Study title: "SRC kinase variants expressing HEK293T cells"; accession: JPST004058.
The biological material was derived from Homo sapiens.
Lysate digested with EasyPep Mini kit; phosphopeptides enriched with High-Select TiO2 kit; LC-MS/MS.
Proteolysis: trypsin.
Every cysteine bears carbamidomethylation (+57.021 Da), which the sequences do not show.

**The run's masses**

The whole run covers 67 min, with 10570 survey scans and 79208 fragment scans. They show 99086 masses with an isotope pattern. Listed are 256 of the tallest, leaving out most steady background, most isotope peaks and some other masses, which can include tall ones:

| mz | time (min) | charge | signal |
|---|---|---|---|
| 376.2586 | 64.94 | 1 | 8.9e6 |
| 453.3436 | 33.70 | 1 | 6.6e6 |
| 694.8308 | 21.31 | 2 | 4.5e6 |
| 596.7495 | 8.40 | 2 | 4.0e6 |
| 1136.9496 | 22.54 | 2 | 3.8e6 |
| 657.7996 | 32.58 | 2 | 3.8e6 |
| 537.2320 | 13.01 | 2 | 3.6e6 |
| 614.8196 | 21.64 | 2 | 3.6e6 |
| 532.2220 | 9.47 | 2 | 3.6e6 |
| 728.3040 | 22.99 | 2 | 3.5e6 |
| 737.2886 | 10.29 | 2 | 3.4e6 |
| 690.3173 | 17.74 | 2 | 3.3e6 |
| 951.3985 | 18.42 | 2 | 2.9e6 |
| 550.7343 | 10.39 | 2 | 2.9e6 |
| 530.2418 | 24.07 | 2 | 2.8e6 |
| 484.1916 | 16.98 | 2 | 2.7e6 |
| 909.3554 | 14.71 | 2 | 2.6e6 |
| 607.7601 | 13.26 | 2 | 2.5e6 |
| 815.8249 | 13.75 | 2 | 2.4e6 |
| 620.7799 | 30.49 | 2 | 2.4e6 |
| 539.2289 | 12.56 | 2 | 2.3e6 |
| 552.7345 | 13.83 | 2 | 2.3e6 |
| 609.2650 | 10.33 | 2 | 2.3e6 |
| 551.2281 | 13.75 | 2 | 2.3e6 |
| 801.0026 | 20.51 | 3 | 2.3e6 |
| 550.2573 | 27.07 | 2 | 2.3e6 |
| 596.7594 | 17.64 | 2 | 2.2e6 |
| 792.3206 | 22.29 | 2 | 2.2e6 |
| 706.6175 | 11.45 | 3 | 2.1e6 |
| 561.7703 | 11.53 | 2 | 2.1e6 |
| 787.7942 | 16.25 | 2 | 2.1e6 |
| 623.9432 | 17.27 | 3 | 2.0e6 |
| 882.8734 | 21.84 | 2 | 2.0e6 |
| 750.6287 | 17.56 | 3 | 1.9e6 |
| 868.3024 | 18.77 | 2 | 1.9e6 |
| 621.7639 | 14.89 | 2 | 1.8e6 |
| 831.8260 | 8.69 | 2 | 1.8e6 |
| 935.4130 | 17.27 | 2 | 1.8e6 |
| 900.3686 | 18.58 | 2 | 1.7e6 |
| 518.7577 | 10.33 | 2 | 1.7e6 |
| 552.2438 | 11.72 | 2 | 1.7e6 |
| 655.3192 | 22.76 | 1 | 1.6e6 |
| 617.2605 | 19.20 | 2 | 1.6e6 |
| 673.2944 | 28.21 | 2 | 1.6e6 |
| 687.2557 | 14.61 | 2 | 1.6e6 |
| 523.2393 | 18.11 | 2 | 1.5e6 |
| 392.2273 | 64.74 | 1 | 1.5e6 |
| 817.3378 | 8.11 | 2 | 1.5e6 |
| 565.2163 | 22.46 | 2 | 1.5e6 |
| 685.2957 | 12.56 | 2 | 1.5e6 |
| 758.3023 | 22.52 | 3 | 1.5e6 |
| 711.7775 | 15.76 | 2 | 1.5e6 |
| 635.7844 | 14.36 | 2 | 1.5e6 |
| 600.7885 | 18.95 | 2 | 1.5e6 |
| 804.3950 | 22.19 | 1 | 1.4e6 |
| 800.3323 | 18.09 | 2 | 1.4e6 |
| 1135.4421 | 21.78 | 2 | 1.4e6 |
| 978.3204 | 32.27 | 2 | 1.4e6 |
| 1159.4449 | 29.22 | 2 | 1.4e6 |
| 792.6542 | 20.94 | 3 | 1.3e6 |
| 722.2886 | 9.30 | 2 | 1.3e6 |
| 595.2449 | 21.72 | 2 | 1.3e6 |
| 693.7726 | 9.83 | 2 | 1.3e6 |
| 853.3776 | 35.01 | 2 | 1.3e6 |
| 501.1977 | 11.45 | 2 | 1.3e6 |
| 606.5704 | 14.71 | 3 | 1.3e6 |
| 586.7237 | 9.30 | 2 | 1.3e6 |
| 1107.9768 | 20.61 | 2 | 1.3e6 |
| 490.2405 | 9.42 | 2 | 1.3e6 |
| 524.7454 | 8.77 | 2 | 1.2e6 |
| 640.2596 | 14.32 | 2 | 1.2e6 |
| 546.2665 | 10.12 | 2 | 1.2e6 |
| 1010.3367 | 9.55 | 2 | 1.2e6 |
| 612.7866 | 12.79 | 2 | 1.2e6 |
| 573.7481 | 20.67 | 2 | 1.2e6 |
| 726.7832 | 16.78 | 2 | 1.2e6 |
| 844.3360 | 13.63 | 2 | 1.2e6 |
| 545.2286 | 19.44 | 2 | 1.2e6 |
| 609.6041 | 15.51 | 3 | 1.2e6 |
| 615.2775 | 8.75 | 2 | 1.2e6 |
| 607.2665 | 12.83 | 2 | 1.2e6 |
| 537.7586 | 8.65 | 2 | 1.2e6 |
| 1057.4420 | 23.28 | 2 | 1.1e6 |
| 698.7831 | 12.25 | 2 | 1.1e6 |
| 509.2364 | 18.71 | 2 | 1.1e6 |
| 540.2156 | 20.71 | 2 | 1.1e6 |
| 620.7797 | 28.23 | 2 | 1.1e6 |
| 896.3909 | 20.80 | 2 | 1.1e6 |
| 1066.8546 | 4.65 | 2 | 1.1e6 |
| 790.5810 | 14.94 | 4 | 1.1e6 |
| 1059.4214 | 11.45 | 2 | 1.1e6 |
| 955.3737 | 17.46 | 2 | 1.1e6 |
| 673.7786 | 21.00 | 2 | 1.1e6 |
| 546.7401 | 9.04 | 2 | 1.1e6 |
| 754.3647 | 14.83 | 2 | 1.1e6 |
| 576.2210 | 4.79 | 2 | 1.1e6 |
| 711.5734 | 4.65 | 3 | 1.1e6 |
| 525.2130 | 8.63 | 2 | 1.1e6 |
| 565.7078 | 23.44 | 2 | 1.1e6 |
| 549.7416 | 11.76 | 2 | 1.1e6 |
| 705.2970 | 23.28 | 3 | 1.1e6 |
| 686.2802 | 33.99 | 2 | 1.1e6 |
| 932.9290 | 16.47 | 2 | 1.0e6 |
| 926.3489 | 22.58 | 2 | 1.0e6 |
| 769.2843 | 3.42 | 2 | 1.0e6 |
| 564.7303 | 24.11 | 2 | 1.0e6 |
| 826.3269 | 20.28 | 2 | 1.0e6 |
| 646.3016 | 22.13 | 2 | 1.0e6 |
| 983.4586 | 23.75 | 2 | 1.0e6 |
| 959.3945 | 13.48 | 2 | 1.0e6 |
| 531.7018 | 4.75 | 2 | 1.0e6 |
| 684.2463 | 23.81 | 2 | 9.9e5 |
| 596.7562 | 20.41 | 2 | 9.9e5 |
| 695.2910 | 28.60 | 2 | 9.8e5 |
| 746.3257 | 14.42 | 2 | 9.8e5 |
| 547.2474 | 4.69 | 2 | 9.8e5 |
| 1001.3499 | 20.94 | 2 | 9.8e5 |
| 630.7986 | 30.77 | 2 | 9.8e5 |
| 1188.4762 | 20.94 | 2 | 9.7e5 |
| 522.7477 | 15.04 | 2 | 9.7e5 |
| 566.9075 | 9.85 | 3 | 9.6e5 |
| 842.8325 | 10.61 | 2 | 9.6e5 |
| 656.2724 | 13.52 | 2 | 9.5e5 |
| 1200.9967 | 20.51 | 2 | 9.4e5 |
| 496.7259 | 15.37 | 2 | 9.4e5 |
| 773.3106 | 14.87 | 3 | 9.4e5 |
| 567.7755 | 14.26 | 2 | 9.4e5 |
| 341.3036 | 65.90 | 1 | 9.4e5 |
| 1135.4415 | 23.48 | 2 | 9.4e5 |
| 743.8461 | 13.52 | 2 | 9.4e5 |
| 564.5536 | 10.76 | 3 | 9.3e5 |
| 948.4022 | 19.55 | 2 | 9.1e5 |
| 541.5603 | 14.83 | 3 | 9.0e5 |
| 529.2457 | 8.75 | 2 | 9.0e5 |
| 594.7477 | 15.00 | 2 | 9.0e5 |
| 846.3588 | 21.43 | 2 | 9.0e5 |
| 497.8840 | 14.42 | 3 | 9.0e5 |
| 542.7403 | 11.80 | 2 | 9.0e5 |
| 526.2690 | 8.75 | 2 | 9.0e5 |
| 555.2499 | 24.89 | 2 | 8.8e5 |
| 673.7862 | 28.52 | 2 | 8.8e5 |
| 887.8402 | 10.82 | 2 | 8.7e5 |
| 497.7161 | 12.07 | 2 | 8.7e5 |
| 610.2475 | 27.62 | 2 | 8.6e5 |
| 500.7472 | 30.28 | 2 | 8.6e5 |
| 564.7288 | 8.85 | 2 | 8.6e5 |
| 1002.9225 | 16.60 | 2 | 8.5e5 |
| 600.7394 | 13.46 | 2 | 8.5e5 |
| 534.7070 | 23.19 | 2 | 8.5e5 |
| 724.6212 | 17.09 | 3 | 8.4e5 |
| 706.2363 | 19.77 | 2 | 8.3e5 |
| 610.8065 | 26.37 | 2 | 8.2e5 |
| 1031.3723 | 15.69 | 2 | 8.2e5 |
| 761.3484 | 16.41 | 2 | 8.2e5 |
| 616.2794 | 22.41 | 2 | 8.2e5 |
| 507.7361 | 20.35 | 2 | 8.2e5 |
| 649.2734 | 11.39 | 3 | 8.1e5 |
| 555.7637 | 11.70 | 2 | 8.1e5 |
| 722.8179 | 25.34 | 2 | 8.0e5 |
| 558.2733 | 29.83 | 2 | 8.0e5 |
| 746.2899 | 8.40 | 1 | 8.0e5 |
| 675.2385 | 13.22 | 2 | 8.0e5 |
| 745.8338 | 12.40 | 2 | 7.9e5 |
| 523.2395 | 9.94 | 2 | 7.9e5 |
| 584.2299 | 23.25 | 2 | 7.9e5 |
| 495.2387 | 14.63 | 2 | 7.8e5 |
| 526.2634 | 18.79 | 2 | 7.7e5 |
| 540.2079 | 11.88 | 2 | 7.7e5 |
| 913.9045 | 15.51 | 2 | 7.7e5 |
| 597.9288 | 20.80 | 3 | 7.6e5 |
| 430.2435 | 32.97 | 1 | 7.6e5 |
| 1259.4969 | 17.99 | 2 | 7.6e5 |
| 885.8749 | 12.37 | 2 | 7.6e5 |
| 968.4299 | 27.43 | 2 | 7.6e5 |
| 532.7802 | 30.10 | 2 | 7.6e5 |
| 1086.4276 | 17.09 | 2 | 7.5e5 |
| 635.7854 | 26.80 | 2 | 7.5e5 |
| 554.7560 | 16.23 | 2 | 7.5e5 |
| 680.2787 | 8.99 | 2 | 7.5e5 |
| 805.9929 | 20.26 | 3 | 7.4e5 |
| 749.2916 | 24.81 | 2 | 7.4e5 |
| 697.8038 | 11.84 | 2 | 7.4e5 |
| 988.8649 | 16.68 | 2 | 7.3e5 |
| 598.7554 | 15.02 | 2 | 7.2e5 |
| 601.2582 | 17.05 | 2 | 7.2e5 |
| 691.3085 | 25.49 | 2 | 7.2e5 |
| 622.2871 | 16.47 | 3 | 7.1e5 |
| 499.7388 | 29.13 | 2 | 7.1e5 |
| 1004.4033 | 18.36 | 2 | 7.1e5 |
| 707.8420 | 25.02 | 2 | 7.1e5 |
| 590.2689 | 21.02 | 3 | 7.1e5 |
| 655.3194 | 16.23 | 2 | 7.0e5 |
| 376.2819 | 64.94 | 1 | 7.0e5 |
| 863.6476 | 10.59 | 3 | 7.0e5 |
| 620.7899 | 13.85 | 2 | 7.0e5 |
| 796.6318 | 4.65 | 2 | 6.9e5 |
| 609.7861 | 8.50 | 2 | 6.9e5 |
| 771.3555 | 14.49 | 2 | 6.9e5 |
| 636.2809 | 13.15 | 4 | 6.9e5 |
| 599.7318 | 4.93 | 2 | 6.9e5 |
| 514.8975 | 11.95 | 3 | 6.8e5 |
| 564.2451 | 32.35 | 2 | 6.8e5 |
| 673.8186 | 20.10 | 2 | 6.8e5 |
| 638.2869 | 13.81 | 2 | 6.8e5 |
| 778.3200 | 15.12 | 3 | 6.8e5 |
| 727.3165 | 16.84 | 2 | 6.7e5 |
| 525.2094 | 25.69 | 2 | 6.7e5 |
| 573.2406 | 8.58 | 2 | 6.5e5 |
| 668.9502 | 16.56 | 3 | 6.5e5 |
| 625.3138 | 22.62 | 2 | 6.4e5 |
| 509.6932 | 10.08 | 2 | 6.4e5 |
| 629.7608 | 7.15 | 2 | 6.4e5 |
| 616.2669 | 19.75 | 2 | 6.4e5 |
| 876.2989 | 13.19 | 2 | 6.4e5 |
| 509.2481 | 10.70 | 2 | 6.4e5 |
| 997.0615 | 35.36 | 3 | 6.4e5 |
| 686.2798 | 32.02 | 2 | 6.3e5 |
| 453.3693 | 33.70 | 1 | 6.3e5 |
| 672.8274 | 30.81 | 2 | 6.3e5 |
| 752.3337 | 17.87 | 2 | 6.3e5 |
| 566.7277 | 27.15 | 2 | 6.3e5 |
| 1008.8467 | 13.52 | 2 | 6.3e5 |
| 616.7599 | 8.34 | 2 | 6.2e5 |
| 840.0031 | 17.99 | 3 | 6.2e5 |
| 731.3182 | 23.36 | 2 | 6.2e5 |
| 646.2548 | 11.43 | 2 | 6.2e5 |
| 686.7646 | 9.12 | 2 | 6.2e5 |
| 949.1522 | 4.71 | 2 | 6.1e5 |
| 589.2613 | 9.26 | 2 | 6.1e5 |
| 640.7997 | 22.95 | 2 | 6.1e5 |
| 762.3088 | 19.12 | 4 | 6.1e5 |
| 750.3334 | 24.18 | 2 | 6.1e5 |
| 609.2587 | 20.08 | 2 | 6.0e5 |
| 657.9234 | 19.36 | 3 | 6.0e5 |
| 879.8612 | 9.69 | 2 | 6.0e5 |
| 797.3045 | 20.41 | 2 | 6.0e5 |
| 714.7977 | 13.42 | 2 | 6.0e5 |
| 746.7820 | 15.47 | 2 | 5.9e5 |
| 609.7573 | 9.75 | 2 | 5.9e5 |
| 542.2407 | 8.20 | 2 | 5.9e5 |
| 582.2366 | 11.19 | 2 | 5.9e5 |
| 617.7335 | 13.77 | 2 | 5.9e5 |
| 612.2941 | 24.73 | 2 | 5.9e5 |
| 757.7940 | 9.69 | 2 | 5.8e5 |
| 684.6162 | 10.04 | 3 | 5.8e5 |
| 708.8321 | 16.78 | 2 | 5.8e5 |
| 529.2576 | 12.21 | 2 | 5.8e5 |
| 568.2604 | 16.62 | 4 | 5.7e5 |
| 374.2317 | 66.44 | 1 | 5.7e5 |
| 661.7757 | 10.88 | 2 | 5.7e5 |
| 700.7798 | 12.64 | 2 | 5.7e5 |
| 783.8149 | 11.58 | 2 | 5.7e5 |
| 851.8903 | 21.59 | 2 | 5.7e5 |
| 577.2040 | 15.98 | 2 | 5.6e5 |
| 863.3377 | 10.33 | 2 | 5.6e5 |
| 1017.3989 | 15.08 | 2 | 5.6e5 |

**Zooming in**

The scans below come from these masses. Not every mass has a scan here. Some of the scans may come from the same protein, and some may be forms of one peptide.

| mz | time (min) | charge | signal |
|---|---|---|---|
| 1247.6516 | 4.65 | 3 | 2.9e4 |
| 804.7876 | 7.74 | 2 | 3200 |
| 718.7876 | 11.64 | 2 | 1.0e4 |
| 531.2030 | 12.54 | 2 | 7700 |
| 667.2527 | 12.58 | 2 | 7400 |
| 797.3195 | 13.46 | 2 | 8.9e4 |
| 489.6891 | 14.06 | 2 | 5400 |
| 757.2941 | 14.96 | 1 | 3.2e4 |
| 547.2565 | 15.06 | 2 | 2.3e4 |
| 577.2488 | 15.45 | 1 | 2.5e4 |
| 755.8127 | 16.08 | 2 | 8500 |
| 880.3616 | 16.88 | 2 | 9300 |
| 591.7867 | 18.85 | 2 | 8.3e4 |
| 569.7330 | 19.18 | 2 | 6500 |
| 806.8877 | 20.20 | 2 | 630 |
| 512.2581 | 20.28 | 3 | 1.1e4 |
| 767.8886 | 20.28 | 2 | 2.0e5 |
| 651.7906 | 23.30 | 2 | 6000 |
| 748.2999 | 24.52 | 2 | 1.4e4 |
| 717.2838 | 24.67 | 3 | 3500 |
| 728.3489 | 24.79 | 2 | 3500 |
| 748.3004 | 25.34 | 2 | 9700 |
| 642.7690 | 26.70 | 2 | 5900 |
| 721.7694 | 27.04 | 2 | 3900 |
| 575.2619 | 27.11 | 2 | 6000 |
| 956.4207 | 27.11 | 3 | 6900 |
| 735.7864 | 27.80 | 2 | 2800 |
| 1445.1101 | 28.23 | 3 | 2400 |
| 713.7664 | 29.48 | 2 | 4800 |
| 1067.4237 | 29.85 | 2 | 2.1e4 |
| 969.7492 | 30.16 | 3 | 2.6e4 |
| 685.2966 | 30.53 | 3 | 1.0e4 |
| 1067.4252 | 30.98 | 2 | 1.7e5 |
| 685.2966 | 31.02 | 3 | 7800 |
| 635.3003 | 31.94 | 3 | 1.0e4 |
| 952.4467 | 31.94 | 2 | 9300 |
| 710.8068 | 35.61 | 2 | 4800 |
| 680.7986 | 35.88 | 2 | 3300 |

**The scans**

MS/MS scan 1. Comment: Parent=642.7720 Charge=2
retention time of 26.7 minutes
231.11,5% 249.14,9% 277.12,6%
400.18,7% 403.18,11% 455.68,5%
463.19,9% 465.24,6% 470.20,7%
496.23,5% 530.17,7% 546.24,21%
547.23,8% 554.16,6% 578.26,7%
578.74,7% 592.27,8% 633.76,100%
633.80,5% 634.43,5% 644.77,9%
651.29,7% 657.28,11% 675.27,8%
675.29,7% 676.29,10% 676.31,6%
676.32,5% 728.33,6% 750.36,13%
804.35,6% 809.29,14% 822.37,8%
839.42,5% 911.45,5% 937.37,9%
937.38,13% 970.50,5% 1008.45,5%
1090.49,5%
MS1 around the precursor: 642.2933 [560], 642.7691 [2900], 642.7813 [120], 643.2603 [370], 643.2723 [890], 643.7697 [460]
Peak identities: 546.24 = y3 +Y(ph)RK; 675.29 = y4 +E; 822.37 = y5 +F; 937.38 = y6 +D; 578.26 = y8(2+) +FA; 277.12 = b2 +EF; 657.28 = y4-18; 804.35 = y5-18; 633.76 = parent-18(2+)
Ranking:
  EFADFEY(ph)RK (confidence 99%)

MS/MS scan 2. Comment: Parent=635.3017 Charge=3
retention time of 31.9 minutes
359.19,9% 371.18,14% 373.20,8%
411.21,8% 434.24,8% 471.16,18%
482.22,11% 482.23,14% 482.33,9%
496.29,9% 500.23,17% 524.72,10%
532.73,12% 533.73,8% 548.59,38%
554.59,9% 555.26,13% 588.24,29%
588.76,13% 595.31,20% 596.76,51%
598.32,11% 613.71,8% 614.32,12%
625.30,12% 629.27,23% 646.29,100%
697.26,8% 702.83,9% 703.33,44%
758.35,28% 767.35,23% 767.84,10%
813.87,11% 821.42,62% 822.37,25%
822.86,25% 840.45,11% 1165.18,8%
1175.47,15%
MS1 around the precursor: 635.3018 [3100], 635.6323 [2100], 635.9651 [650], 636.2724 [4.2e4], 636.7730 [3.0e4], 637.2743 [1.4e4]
Peak identities: 359.19 = y3 +PDK; 625.30 = y5 +EH; 821.42 = y7 +PV; 411.21 = y7(2+); 532.73 = y8(2+) +Y(ph); 596.76 = y9(2+) +Q; 646.29 = y10(2+) +V; 702.83 = y11(2+) +L; 767.35 = y12(2+) +E; 554.59 = y13(3+) +Q; 500.23 = b4; 840.45 = b7 +LVQ; 1175.47 = y9-17; 588.24 = y9-17(2+); 758.35 = y12-18(2+); 822.37 = y13-18(2+); 822.86 = y13-17(2+); 482.23 = b4-18; 595.31 = b5-18
Ranking:
  ELQELVQY(ph)PVEHPDK (confidence 99%)

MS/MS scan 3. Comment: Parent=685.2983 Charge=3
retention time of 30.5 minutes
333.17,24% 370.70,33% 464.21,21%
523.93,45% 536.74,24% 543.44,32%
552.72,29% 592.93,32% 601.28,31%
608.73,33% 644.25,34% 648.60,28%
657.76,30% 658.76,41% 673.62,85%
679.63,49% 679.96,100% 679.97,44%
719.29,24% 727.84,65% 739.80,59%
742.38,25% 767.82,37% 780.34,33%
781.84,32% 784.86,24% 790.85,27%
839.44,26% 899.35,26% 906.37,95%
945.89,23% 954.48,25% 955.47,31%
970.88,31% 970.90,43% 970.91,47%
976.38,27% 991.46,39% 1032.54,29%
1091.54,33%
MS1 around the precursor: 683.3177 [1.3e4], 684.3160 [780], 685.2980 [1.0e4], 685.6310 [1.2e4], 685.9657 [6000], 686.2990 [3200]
Peak identities: 333.17 = y3 +ADK; 464.21 = y4 +M; 839.44 = y7 +VYI; 727.84 = y12(2+); 784.86 = y13(2+) +N; 906.37 = y14(2+) +Y(ph); 970.90 = y15(2+) +E; 657.76 = b10(2+); 945.89 = b15-17(2+); 679.63 = parent-17(3+); 679.96 = parent-17(3+) isotope
Ranking:
  LEY(ph)NYNSHNVYIMADK (confidence 75%)
  LEYNY(ph)NSHNVYIMADK (confidence 25%)

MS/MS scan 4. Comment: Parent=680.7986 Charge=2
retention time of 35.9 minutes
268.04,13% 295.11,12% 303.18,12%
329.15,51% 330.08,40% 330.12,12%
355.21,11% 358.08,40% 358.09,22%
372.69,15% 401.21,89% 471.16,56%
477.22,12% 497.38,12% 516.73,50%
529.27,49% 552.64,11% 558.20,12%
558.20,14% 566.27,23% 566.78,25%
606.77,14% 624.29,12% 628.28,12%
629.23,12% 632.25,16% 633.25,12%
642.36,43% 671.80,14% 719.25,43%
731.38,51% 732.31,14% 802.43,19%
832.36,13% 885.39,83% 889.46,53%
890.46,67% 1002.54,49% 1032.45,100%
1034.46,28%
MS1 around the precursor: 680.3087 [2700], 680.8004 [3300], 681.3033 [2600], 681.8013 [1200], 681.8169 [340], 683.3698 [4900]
Peak identities: 401.21 = y3 +PER; 529.27 = y4 +Q; 642.36 = y5 +L; 885.39 = y6 +Y(ph); 1032.45 = y7 +F; 516.73 = y7(2+); 566.27 = y8(2+) +V; 329.15 = b3 +NDV; 719.25 = b5 +FY(ph); 671.80 = parent-18(2+); 632.25 = int. FY(ph)LQ
Ranking:
  NDVFY(ph)LQPER (confidence 99%)

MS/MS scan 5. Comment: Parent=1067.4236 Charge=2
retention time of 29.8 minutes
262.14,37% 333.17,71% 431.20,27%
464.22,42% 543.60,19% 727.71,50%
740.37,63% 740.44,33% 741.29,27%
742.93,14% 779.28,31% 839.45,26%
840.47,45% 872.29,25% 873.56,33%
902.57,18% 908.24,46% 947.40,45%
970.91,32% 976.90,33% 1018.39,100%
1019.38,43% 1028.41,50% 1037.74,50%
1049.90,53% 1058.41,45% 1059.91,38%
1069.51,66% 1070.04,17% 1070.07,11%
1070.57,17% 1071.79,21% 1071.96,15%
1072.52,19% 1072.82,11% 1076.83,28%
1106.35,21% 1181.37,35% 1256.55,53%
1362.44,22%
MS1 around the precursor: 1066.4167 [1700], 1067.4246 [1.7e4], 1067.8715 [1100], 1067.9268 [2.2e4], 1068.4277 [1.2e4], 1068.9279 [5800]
Peak identities: 262.14 = y2 +DK; 333.17 = y3 +A; 464.22 = y4 +M; 740.37 = y6 +YI; 1181.37 = b8; 779.28 = b11(2+) +NVY; 1072.52 = y9-18; 1058.41 = parent-18(2+); 431.20 = int. IMAD
Ranking:
  LEY(ph)NY(ph)NSHNVYIMADK (confidence 35%)
  LEYNY(ph)NS(ph)HNVYIMADK (confidence 30%)
  LEY(ph)NYNS(ph)HNVYIMADK (confidence 20%)

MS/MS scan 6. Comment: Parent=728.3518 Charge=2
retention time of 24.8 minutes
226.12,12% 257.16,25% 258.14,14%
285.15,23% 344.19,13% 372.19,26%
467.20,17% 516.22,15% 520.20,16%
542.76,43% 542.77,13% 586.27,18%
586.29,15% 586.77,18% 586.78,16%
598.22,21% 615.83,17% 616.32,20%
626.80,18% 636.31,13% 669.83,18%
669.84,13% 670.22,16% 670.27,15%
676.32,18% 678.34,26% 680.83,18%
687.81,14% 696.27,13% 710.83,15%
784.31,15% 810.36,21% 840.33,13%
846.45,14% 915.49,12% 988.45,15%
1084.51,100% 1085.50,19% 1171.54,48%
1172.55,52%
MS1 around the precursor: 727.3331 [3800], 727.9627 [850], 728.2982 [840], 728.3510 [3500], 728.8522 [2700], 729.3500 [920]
Peak identities: 1084.51 = y8; 542.76 = y8(2+); 1171.54 = y9 +S; 586.27 = y9(2+); 285.15 = b3 +NAV; 372.19 = b4 +S; 840.33 = b7 +PY(ph)Q; 258.14 = y2-18; 626.80 = y10-18(2+); 257.16 = a3; 344.19 = a4; 696.27 = int. PY(ph)QQV; 586.77 = y9(2+) isotope; 1172.55 = y9 isotope
Ranking:
  NAVSPY(ph)QQVIEK (confidence 40%)

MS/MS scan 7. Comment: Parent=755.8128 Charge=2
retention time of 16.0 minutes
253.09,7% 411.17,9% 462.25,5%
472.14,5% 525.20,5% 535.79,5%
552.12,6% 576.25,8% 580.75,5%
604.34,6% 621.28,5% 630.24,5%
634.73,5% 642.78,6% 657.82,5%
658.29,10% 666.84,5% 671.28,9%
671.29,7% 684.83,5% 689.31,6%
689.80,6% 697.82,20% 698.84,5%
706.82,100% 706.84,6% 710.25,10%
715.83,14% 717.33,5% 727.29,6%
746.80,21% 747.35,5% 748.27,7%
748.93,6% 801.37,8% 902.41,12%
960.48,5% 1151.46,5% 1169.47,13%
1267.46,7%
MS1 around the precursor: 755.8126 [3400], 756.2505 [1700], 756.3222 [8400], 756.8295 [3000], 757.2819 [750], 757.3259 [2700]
Peak identities: 411.17 = y3 +S(ph)PK; 801.37 = y6 +SRF; 902.41 = y7 +T; 472.14 = b3 +VY(ph)E; 710.25 = b5 +HT; 1267.46 = b9; 576.25 = y9-17(2+); 1169.47 = b9-98; 706.82 = parent-98(2+); 746.80 = parent-18(2+)
Ranking:
  VY(ph)EHTSRFS(ph)PK (confidence 80%)
  VY(ph)EHTS(ph)RFSPK (confidence 15%)

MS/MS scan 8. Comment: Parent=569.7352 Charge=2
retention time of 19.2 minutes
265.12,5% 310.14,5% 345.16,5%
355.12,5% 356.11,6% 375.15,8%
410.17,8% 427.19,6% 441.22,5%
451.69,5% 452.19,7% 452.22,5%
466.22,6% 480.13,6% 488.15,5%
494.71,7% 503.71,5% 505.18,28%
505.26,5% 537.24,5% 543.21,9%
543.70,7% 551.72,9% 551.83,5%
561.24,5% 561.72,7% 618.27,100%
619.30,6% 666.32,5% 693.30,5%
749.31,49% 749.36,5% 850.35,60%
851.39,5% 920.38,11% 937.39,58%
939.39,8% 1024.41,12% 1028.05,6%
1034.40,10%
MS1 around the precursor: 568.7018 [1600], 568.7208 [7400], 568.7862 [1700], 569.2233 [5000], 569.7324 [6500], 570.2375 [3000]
Peak identities: 505.18 = y3 +Y(ph)SR; 618.27 = y4 +L; 749.31 = y5 +M; 375.15 = y5(2+); 850.35 = y6 +T; 937.39 = y7 +S; 1024.41 = y8 +S; 488.15 = y3-17; 503.71 = y8-18(2+)
Ranking:
  NSSTMLY(ph)SR (confidence 99%)

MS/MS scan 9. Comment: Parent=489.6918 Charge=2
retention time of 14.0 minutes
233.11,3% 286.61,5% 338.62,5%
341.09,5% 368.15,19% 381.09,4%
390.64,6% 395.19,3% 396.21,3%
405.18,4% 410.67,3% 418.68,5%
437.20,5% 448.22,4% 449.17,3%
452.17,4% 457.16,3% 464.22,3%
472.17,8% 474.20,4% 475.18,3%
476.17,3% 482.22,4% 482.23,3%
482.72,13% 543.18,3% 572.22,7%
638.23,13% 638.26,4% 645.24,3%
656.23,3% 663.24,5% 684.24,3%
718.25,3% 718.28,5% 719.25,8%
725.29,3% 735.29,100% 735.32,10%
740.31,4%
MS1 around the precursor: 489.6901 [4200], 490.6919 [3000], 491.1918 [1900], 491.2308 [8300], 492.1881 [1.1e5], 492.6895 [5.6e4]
Peak identities: 475.18 = y3 +GRY(ph); 638.23 = y4 +Y; 735.29 = y5 +P; 368.15 = y5(2+); 457.16 = y3-18; 718.25 = y5-17
Ranking:
  DQPYGRY(ph) (confidence 85%)

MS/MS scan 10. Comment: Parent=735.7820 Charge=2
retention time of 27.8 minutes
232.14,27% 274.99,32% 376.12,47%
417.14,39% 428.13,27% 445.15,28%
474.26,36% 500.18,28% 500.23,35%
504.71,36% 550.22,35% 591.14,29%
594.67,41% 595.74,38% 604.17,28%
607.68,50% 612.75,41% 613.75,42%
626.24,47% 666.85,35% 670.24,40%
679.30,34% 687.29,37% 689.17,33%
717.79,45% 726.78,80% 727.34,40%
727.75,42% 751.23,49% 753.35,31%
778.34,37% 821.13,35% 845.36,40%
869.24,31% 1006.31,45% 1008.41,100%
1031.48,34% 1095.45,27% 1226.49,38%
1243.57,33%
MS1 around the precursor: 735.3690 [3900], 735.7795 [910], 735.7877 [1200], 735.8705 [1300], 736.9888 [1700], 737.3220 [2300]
Peak identities: 232.14 = y2 +GR; 474.26 = y4 +EI; 845.36 = y6 +Y(ph)Q; 1008.41 = y7 +Y; 504.71 = y7(2+); 1095.45 = y8 +S; 612.75 = y9(2+) +E; 376.12 = b3 +DME; 869.24 = b6 +SYY(ph); 726.78 = parent-18(2+)
Ranking:
  DMESYY(ph)QEIGR (confidence 99%)

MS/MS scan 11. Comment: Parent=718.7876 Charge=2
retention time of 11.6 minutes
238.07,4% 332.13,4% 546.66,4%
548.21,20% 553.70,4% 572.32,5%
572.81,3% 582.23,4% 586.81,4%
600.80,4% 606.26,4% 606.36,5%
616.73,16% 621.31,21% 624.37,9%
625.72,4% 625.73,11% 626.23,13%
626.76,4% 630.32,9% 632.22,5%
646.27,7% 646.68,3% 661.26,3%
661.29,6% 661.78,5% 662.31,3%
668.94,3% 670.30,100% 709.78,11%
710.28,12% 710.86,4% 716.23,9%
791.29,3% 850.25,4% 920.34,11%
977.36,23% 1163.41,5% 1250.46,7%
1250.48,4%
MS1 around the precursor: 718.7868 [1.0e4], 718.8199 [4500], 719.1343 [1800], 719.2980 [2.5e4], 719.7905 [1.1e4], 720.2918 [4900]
Peak identities: 548.21 = y4; 791.29 = y7 +GDA; 920.34 = y8 +E; 977.36 = y9 +G; 553.70 = y10(2+) +E; 1163.41 = y11 +G; 1250.46 = y12 +S; 625.73 = y12(2+); 646.27 = b7; 616.73 = y12-18(2+); 709.78 = parent-18(2+); 626.23 = y12(2+) isotope; 710.28 = parent-18(2+) isotope
Ranking:
  SVSGEGEGDATY(ph)GK (confidence 98%)

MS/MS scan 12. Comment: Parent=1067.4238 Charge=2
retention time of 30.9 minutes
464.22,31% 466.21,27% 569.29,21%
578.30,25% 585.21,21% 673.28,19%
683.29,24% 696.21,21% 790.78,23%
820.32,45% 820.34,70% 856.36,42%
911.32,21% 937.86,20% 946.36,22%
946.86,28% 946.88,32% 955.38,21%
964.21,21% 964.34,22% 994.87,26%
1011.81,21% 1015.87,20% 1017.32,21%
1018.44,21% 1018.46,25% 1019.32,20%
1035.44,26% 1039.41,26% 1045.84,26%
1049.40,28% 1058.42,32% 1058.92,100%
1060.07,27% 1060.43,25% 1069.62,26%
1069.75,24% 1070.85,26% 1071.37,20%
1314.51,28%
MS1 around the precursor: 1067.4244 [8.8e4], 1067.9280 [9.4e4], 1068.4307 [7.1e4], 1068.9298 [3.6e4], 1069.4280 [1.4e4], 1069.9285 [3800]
Peak identities: 464.22 = y4; 820.34 = y6 +Y(ph)I; 946.36 = y14(2+); 683.29 = b5; 964.34 = b7 +NS(ph); 1314.51 = b10 +HNV; 937.86 = y14-17(2+); 1018.44 = parent-98(2+); 1058.42 = parent-18(2+); 1058.92 = parent-17(2+); 946.86 = y14(2+) isotope
Ranking:
  LEYNYNS(ph)HNVY(ph)IMADK (confidence 65%)
  LEYNY(ph)NSHNVY(ph)IMADK (confidence 15%)
  LEY(ph)NYNSHNVY(ph)IMADK (confidence 5%)

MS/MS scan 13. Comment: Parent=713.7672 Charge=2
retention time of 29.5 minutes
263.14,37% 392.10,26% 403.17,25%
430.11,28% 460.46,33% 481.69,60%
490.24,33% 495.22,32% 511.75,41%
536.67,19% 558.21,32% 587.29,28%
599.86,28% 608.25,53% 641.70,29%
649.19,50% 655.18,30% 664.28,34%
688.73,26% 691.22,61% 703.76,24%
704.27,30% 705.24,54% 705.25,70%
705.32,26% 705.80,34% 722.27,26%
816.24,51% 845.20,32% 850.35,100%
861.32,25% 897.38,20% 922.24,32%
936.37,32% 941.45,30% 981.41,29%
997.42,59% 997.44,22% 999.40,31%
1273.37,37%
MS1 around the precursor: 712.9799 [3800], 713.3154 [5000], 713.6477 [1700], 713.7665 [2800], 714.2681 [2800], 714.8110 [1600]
Peak identities: 608.25 = y5; 850.35 = y7 +NQ; 997.42 = y8 +F; 430.11 = b2 +WY(ph); 691.22 = b4 +FN; 705.25 = parent-17(2+)
Ranking:
  WY(ph)FNQDSACR (confidence 90%)

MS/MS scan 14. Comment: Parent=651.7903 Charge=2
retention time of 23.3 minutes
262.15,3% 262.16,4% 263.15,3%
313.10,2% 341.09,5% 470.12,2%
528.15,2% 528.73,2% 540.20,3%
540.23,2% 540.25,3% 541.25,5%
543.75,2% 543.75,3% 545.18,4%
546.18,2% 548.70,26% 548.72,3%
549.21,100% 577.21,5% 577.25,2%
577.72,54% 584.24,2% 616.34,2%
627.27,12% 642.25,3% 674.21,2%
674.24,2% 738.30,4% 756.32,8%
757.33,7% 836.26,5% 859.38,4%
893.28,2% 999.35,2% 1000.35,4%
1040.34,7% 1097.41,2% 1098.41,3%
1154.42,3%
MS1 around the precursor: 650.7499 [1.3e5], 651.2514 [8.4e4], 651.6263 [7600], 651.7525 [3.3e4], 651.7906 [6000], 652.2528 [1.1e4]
Peak identities: 616.34 = y5; 859.38 = y6 +Y(ph); 543.75 = y8(2+) +VQ
Ranking:
  SEVQY(ph)IQEAR (confidence 90%)

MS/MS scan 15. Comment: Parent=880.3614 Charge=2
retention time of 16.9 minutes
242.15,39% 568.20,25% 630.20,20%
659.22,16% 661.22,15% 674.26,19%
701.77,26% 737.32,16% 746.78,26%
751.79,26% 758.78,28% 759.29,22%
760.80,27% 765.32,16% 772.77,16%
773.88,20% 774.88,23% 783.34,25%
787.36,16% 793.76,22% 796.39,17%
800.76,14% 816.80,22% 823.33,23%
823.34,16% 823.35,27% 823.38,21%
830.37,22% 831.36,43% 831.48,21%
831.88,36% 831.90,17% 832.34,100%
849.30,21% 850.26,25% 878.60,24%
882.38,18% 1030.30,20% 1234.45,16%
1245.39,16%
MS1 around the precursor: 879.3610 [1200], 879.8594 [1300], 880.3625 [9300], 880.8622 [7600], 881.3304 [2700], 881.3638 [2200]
Peak identities: 760.80 = y13(2+); 659.22 = b5; 1030.30 = b8 +GAY(ph); 1245.39 = b10 +SQ; 751.79 = y13-18(2+); 1234.45 = b11-98; 701.77 = b13-98(2+); 831.36 = parent-98(2+)
Ranking:
  (pyro)-QKS(ph)DHGAY(ph)SQSPAIK (confidence 30%)
  (pyro)-QKS(ph)DHGAYSQS(ph)PAIK (confidence 25%)
  (pyro)-QKSDHGAY(ph)SQS(ph)PAIK (confidence 15%)
  (pyro)-QKS(ph)DHGAYS(ph)QSPAIK (confidence 10%)

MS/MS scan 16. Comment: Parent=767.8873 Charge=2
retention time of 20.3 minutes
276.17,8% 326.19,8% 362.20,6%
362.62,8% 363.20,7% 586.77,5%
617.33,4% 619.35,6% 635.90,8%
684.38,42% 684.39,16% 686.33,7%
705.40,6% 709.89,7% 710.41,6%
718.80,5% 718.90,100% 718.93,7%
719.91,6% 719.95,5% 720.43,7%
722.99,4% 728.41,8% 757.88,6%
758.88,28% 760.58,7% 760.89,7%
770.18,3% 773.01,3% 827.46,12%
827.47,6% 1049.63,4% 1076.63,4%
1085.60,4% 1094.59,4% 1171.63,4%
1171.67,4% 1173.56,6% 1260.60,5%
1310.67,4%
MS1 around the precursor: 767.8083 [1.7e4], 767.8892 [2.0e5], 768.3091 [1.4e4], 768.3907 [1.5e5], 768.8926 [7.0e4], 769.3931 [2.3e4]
Peak identities: 362.20 = y3 +SQK; 617.33 = y6 +PSA; 827.47 = y8 +PL; 1171.63 = y11 +STR; 684.38 = y13(2+) +PV; 1173.56 = b11; 1260.60 = b12 +S; 686.33 = b13-17(2+); 718.90 = parent-98(2+); 758.88 = parent-18(2+)
Ranking:
  S(ph)PVSTRPLPSASQK (confidence 90%)

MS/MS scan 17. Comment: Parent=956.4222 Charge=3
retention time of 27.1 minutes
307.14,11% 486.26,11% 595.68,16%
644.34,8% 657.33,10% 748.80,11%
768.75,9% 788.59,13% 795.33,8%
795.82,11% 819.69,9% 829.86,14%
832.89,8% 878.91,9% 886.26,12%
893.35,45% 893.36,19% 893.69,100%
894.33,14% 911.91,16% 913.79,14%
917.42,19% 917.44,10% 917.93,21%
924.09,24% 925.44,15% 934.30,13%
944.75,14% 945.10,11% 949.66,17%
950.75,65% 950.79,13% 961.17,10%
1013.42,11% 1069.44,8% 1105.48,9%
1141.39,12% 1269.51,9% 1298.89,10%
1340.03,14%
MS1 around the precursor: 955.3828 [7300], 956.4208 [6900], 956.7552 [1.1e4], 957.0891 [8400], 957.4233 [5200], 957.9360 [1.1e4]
Peak identities: 917.42 = y16(2+); 1069.44 = y18(2+) +HS(ph); 950.75 = parent-17(3+)
Ranking:
  EEASLLSHS(ph)PGTSNQSQPCS(ph)PKPIR (confidence 20%)
  EEAS(ph)LLSHSPGTSNQSQPCS(ph)PKPIR (confidence 10%)
  EEASLLSHS(ph)PGTSNQS(ph)QPCSPKPIR (confidence 5%)
  EEASLLS(ph)HSPGTSNQSQPCS(ph)PKPIR (confidence 5%)

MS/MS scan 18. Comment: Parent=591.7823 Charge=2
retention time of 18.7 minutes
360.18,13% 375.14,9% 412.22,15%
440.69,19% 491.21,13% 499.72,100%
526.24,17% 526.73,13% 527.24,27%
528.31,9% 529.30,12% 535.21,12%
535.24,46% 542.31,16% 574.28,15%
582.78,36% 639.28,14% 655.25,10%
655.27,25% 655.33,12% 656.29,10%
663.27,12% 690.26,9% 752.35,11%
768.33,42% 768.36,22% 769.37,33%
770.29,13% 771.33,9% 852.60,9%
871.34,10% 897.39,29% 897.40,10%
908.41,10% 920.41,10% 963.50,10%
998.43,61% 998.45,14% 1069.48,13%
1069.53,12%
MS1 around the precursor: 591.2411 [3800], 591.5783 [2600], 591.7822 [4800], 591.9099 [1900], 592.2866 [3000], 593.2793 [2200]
Peak identities: 412.22 = y3 +HQK; 655.25 = y4 +Y(ph); 768.33 = y5 +L; 897.39 = y6 +E; 998.43 = y7 +T; 499.72 = y7(2+); 1069.48 = y8 +A; 535.24 = y8(2+); 528.31 = b5; 771.33 = b6 +Y(ph); 908.41 = b7 +H; 440.69 = y6-17(2+); 491.21 = y7-17(2+); 526.24 = y8-18(2+); 526.73 = y8-17(2+); 582.78 = parent-18(2+)
Ranking:
  LATELY(ph)HQK (confidence 99%)

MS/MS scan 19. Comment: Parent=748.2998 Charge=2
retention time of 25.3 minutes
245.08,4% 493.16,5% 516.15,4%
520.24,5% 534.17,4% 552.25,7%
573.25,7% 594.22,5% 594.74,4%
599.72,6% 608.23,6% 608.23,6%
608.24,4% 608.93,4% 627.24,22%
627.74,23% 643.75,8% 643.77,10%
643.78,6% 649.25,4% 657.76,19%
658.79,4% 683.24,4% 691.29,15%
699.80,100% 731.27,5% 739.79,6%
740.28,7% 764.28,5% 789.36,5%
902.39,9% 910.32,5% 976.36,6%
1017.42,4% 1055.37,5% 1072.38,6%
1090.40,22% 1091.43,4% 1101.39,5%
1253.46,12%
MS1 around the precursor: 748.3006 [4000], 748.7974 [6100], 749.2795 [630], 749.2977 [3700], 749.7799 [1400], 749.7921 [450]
Peak identities: 976.36 = y7; 1090.40 = y8 +N; 1253.46 = y9 +Y; 627.24 = y9(2+); 520.24 = b4; 1101.39 = b8; 608.23 = b9(2+) +N; 657.76 = b10(2+) +V; 1072.38 = y8-18; 683.24 = y10-17(2+); 599.72 = b9-17(2+); 649.25 = b10-17(2+); 739.79 = parent-17(2+); 627.74 = y9(2+) isotope; 740.28 = parent-17(2+) isotope
Ranking:
  LEYNY(ph)NSHNVY (confidence 95%)

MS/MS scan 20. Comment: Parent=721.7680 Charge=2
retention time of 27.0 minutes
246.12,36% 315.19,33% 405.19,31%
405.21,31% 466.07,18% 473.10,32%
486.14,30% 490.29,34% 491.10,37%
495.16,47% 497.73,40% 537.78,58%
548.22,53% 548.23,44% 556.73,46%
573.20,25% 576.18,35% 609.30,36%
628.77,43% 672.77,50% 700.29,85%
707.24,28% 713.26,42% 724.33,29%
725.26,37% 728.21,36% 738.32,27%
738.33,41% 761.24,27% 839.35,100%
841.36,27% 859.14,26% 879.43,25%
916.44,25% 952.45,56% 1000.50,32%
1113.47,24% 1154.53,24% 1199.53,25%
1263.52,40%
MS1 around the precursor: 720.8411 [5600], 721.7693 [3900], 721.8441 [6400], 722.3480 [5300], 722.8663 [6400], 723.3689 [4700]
Peak identities: 609.30 = y5; 724.33 = y6 +D; 839.35 = y7 +D; 952.45 = y8 +I; 556.73 = y9(2+) +C; 491.10 = b3 +Y(ph)SC; 548.22 = y9-17(2+); 672.77 = parent-98(2+); 713.26 = parent-17(2+)
Ranking:
  Y(ph)SCIDDSAFER (confidence 60%)
  YS(ph)CIDDSAFER (confidence 35%)

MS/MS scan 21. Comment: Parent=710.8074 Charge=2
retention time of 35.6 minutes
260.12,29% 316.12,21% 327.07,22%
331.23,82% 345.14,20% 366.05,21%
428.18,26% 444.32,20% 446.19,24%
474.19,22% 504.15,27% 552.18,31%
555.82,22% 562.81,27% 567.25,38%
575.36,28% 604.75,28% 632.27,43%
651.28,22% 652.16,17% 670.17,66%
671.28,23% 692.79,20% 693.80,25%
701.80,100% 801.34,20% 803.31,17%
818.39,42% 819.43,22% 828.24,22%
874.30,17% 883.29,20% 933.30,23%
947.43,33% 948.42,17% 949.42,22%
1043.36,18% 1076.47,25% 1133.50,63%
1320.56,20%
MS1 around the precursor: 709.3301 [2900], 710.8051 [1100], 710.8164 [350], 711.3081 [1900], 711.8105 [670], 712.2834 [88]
Peak identities: 331.23 = y3 +ALK; 444.32 = y4 +L; 575.36 = y5 +M; 818.39 = y6 +Y(ph); 947.43 = y7 +E; 1076.47 = y8 +E; 1133.50 = y9 +G; 567.25 = y9(2+); 345.14 = b4; 474.19 = b5 +E; 651.28 = y11-18(2+); 828.24 = b7-18; 701.80 = parent-18(2+); 316.12 = int. EGE
Ranking:
  TGEGEEY(ph)MLALK (confidence 99%)

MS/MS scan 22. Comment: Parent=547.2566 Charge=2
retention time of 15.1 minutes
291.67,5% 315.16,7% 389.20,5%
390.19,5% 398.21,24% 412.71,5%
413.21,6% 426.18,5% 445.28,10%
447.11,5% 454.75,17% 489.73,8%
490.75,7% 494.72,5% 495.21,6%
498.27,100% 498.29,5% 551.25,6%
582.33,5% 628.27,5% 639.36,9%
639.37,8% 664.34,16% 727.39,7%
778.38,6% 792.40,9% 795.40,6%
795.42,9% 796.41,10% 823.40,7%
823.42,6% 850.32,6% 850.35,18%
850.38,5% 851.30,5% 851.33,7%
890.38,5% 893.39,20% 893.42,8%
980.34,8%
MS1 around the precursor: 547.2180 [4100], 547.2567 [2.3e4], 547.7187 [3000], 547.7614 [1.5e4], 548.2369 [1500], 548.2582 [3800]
Peak identities: 445.28 = y4; 582.33 = y5 +H; 291.67 = y5(2+); 639.36 = y6 +G; 893.39 = y8 +S(ph)S; 890.38 = b8; 315.16 = y3-17; 795.42 = y8-98; 398.21 = y8-98(2+); 454.75 = y9-98(2+); 551.25 = b6-98; 664.34 = b7-98; 792.40 = b8-98; 498.27 = parent-98(2+)
Ranking:
  SLS(ph)SGHLQGK (confidence 60%)
  SLSS(ph)GHLQGK (confidence 35%)

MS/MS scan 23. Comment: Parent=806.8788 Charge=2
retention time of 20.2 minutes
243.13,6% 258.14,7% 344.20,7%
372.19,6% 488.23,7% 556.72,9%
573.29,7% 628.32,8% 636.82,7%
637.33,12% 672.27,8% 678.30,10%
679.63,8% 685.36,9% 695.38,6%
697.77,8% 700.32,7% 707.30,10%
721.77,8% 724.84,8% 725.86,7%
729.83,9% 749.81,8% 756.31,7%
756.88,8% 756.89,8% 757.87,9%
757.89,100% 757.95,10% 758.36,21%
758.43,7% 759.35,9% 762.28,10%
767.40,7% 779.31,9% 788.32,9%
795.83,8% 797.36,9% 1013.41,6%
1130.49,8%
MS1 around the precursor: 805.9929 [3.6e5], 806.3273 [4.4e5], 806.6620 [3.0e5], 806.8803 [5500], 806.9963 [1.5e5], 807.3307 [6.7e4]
Peak identities: 243.13 = b2 +LE; 258.14 = y2-18; 573.29 = y5-98; 556.72 = y9-17(2+); 636.82 = y11-98(2+); 757.89 = parent-98(2+)
Ranking:
  LEQIQSKDS(ph)LDEK (confidence 45%)
  LEQIQS(ph)KDSLDEK (confidence 15%)

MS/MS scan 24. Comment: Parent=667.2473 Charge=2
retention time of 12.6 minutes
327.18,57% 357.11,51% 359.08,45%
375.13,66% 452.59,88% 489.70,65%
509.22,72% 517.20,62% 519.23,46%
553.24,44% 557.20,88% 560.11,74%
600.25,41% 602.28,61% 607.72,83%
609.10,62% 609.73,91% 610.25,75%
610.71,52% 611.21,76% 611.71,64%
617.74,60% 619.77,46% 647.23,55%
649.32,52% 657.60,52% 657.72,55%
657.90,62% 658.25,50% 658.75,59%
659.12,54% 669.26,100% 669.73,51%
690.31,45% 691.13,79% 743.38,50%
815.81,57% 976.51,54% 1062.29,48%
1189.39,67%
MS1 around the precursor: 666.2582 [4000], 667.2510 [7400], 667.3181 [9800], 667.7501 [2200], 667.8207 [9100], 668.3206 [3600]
Peak identities: nothing assigned
Ranking: no confident match

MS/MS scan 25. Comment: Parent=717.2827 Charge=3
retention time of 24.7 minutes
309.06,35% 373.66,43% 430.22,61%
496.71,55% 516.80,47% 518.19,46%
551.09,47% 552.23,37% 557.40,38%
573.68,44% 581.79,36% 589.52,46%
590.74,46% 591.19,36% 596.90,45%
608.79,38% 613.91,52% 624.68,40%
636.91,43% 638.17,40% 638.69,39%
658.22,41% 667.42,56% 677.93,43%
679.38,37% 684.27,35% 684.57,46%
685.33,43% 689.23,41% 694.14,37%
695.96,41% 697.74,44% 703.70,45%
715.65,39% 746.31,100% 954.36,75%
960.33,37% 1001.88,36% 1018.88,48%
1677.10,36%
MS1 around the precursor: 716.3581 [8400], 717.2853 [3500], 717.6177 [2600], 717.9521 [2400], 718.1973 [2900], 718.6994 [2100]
Peak identities: 954.36 = y14(2+); 1018.88 = y15(2+) +E; 591.19 = b8(2+); 697.74 = b10(2+) +NV; 689.23 = b10-17(2+)
Ranking:
  LEY(ph)NY(ph)NSHNVYIM(ox)ADK (confidence 60%)
  LEY(ph)NYNSHNVY(ph)IM(ox)ADK (confidence 15%)
  LEYNY(ph)NSHNVY(ph)IM(ox)ADK (confidence 10%)

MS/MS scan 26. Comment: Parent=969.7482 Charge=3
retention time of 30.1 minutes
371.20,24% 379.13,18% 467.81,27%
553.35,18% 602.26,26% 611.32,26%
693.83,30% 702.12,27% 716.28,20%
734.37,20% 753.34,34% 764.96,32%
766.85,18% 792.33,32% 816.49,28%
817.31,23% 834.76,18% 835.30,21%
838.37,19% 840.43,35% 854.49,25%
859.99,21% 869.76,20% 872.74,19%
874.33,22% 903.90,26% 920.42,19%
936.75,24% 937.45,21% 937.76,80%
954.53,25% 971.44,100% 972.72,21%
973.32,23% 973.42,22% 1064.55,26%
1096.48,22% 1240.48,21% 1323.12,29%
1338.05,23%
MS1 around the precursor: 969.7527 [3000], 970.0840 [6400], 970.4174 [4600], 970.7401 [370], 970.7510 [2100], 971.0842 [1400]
Peak identities: 838.37 = y14(2+); 1096.48 = y18(2+); 716.28 = b6
Ranking:
  NKQDDDLNCEPLS(ph)PHNIT(ph)PEPVSK (confidence 30%)
  NKQDDDLNCEPLSPHNIT(ph)PEPVS(ph)K (confidence 15%)
  NKQDDDLNCEPLS(ph)PHNITPEPVS(ph)K (confidence 15%)

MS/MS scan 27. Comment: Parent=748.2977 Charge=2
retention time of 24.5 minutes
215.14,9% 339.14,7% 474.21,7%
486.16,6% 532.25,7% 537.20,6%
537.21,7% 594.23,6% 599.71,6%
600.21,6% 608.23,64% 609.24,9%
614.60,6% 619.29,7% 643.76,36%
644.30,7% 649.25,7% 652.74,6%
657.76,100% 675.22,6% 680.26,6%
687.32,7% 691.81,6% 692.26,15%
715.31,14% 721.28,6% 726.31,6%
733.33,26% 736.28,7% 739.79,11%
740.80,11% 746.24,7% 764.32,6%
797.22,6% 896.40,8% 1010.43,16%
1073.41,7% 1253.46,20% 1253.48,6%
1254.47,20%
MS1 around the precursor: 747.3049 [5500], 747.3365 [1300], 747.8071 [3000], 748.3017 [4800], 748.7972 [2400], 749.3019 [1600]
Same precursor as scan 19. A modification may sit on another residue here, which would move the fragments between the two sites. Recurring here: scan 19's b9(2+), b10(2+) and y9.
Peak identities: 532.25 = y4; 619.29 = y5 +S; 733.33 = y6 +N; 896.40 = y7 +Y; 1010.43 = y8 +N; 1253.46 = y9 +Y(ph); 486.16 = b3 +LEY(ph); 600.21 = b4 +N; 608.23 = b9(2+); 657.76 = b10(2+) +V; 715.31 = y6-18; 746.24 = b5-17; 599.71 = b9-17(2+); 649.25 = b10-17(2+); 215.14 = a2; 739.79 = parent-17(2+); 339.14 = int. NSH; 1254.47 = y9 isotope
Ranking:
  LEY(ph)NYNSHNVY (confidence 99%)

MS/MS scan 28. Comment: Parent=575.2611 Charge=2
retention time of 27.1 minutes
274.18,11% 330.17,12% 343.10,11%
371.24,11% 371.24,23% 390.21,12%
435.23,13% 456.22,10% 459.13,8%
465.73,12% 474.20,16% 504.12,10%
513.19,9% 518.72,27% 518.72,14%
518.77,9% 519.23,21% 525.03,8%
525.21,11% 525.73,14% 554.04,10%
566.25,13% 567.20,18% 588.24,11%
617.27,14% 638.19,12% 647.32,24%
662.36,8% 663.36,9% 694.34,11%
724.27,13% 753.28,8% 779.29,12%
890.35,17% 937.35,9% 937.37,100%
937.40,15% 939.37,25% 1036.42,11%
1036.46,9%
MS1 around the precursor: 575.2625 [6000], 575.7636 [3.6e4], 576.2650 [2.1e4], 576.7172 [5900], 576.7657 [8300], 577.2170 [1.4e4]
Peak identities: 371.24 = y3 +PVR; 694.34 = y5 +CY; 937.37 = y6 +Y(ph); 1036.42 = y7 +V; 518.72 = y7(2+); 779.29 = b5
Ranking:
  LVY(ph)CYPVR (confidence 95%)

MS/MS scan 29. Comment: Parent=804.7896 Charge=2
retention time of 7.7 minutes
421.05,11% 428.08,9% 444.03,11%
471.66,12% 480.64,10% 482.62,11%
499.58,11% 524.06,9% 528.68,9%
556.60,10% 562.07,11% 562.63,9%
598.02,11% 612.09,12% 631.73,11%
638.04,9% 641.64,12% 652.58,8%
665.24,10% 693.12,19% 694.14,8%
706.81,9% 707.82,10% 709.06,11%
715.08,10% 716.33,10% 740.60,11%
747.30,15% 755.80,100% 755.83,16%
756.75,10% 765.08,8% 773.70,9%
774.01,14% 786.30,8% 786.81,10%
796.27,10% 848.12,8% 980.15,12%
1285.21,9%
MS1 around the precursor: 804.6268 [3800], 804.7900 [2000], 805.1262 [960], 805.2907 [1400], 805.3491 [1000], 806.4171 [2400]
Peak identities: 665.24 = b7-18; 755.80 = parent-98(2+); 796.27 = parent-17(2+)
Ranking:
  RGSASGS(ph)EPAGDS(ph)DR (confidence 15%)
  RGS(ph)ASGSEPAGDS(ph)DR (confidence 10%)
  RGSAS(ph)GSEPAGDS(ph)DR (confidence 10%)
  RGS(ph)ASGS(ph)EPAGDSDR (confidence 10%)

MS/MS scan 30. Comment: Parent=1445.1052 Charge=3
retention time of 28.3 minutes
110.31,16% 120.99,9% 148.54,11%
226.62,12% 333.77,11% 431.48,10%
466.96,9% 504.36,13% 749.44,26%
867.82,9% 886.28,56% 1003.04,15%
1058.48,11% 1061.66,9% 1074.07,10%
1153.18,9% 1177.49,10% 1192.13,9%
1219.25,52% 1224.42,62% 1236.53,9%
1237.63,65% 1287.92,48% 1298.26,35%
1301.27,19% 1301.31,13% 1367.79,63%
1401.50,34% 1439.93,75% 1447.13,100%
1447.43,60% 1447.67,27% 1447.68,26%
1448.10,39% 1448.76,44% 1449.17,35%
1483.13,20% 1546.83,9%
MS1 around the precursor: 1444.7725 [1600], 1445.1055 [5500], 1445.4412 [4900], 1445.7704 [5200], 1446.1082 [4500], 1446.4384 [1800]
Peak identities: nothing assigned
Ranking: no reliable match

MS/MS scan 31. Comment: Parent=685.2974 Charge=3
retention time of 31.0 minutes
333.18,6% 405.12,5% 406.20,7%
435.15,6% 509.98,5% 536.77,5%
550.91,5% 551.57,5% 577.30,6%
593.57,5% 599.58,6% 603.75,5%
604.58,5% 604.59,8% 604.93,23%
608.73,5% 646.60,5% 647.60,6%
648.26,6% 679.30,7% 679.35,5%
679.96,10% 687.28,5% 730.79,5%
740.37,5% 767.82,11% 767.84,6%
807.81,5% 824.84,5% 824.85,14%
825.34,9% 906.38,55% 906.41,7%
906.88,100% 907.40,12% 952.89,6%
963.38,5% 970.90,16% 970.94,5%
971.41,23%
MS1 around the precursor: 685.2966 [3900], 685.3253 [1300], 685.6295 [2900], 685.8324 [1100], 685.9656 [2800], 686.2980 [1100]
Peak identities: 333.18 = y3 +ADK; 577.30 = y5 +IM; 740.37 = y6 +Y; 767.82 = y12(2+); 824.84 = y13(2+) +N; 906.38 = y14(2+) +Y; 604.59 = y14(3+); 970.90 = y15(2+) +E; 647.60 = y15(3+); 406.20 = b3 +LEY; 536.77 = y9-18(2+); 730.79 = b11-17(2+); 679.30 = parent-18(3+); 825.34 = y13(2+) isotope; 906.88 = y14(2+) isotope; 971.41 = y15(2+) isotope
Ranking:
  LEYNY(ph)NSHNVYIMADK (confidence 80%)

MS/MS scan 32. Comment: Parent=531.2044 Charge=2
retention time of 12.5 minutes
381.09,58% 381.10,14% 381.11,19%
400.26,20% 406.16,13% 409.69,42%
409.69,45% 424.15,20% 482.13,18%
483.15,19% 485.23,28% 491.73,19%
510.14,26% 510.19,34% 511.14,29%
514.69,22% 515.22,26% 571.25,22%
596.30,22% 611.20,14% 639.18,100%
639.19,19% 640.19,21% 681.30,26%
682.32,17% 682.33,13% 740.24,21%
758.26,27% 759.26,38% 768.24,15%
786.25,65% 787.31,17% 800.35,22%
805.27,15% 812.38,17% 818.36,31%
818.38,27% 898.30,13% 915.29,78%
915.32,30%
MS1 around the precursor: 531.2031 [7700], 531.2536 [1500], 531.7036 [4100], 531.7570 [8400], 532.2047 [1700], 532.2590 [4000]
Peak identities: 681.30 = y5; 818.36 = y6 +H; 409.69 = y6(2+); 381.09 = b2 +Y(ph)H; 510.14 = b3 +E; 639.18 = b4 +E; 786.25 = b5 +F; 915.29 = b6 +E; 800.35 = y6-18; 768.24 = b5-18; 482.13 = a3; 406.16 = int. EEF
Ranking:
  Y(ph)HEEFEK (confidence 99%)

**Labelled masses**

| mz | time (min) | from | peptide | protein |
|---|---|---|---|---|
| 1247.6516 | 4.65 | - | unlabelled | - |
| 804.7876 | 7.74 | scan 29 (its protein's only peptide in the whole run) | RGSASGS(ph)EPAGDS(ph)DR (only a guess) | HLCS, if the peptide is right (rests on one peptide) |
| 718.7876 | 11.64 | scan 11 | SVSGEGEGDATY(ph)GK | GFP |
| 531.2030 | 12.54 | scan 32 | Y(ph)HEEFEK | LASP1 |
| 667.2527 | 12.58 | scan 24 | unlabelled | - |
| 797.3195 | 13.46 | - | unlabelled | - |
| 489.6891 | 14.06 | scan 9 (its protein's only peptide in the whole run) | DQPYGRY(ph) | KHDRBS3 (rests on one peptide) |
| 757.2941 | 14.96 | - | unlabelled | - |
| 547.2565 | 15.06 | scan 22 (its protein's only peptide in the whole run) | SLS(ph)SGHLQGK (site uncertain) | CEP41 (rests on one peptide) |
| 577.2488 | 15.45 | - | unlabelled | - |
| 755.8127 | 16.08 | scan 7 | VY(ph)EHTSRFS(ph)PK (site uncertain) | ATRX |
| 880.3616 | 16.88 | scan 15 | (pyro)-QKS(ph)DHGAY(ph)SQSPAIK (only a guess) | DCAF1, if the peptide is right |
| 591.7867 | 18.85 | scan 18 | LATELY(ph)HQK | GFPT1 |
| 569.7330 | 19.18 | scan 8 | NSSTMLY(ph)SR | ARHGEF26 |
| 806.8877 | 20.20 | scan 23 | LEQIQSKDS(ph)LDEK (only a guess) | ATF7IP, if the peptide is right |
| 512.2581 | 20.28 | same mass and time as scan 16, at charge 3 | S(ph)PVSTRPLPSASQK | LSM14A |
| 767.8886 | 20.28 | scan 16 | S(ph)PVSTRPLPSASQK | LSM14A |
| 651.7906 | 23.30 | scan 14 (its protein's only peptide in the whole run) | SEVQY(ph)IQEAR | TUFT1 (rests on one peptide) |
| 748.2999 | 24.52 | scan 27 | LEY(ph)NYNSHNVY | GFP |
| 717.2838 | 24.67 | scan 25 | LEY(ph)NY(ph)NSHNVYIM(ox)ADK (site uncertain) | GFP |
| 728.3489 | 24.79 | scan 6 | NAVSPY(ph)QQVIEK (only a guess) | EIF3E, if the peptide is right |
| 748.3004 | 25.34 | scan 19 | LEYNY(ph)NSHNVY | GFP |
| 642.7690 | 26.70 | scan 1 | EFADFEY(ph)RK | LSM14A |
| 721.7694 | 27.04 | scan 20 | Y(ph)SCIDDSAFER (site uncertain) | PCIF1 |
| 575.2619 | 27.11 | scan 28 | LVY(ph)CYPVR | PCIF1 |
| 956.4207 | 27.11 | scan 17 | EEASLLSHS(ph)PGTSNQSQPCS(ph)PKPIR (only a guess) | PCIF1, if the peptide is right |
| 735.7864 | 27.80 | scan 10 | DMESYY(ph)QEIGR | WRN |
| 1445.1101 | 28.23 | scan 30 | unlabelled | - |
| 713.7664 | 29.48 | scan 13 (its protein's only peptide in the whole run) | WY(ph)FNQDSACR | HAUS8 (rests on one peptide) |
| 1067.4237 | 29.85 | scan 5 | LEY(ph)NY(ph)NSHNVYIMADK (site uncertain) | GFP |
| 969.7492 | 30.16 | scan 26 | NKQDDDLNCEPLS(ph)PHNIT(ph)PEPVSK (only a guess) | ATF7IP, if the peptide is right |
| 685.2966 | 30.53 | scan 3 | LEY(ph)NYNSHNVYIMADK (site uncertain) | GFP |
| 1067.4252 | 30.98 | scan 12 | LEYNYNS(ph)HNVY(ph)IMADK (site uncertain) | GFP |
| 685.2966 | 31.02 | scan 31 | LEYNY(ph)NSHNVYIMADK (uncertain) | GFP, if the peptide is right |
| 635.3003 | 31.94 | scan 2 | ELQELVQY(ph)PVEHPDK | VCP |
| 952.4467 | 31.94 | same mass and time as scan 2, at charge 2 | ELQELVQY(ph)PVEHPDK | VCP |
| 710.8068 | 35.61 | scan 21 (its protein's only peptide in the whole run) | TGEGEEY(ph)MLALK | POLR3G (rests on one peptide) |
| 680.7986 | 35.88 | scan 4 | NDVFY(ph)LQPER | ZMYM4 (or a close relative) |

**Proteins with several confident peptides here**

- Scans 1 and 16: 2 peptides of Protein LSM14 homolog A (LSM14A, Q8ND56). These scans cover residues 216-229 and 449-457 of its 463 residues.
- Scans 3, 5, 11, 12, 19, 25 and 27: 3 peptides of Green fluorescent protein (GFP, P42212, Aequorea victoria). These scans cover residues 28-41 and 141-156 of its 238 residues. Scan 31 may belong here too.
- Scans 20 and 28: 2 peptides of mRNA (2'-O-methyladenosine-N(6)-)-methyltransferase (PCIF1, Q9H4Z3). These scans cover residues 401-408 and 453-463 of its 704 residues. Scan 17 may belong here too.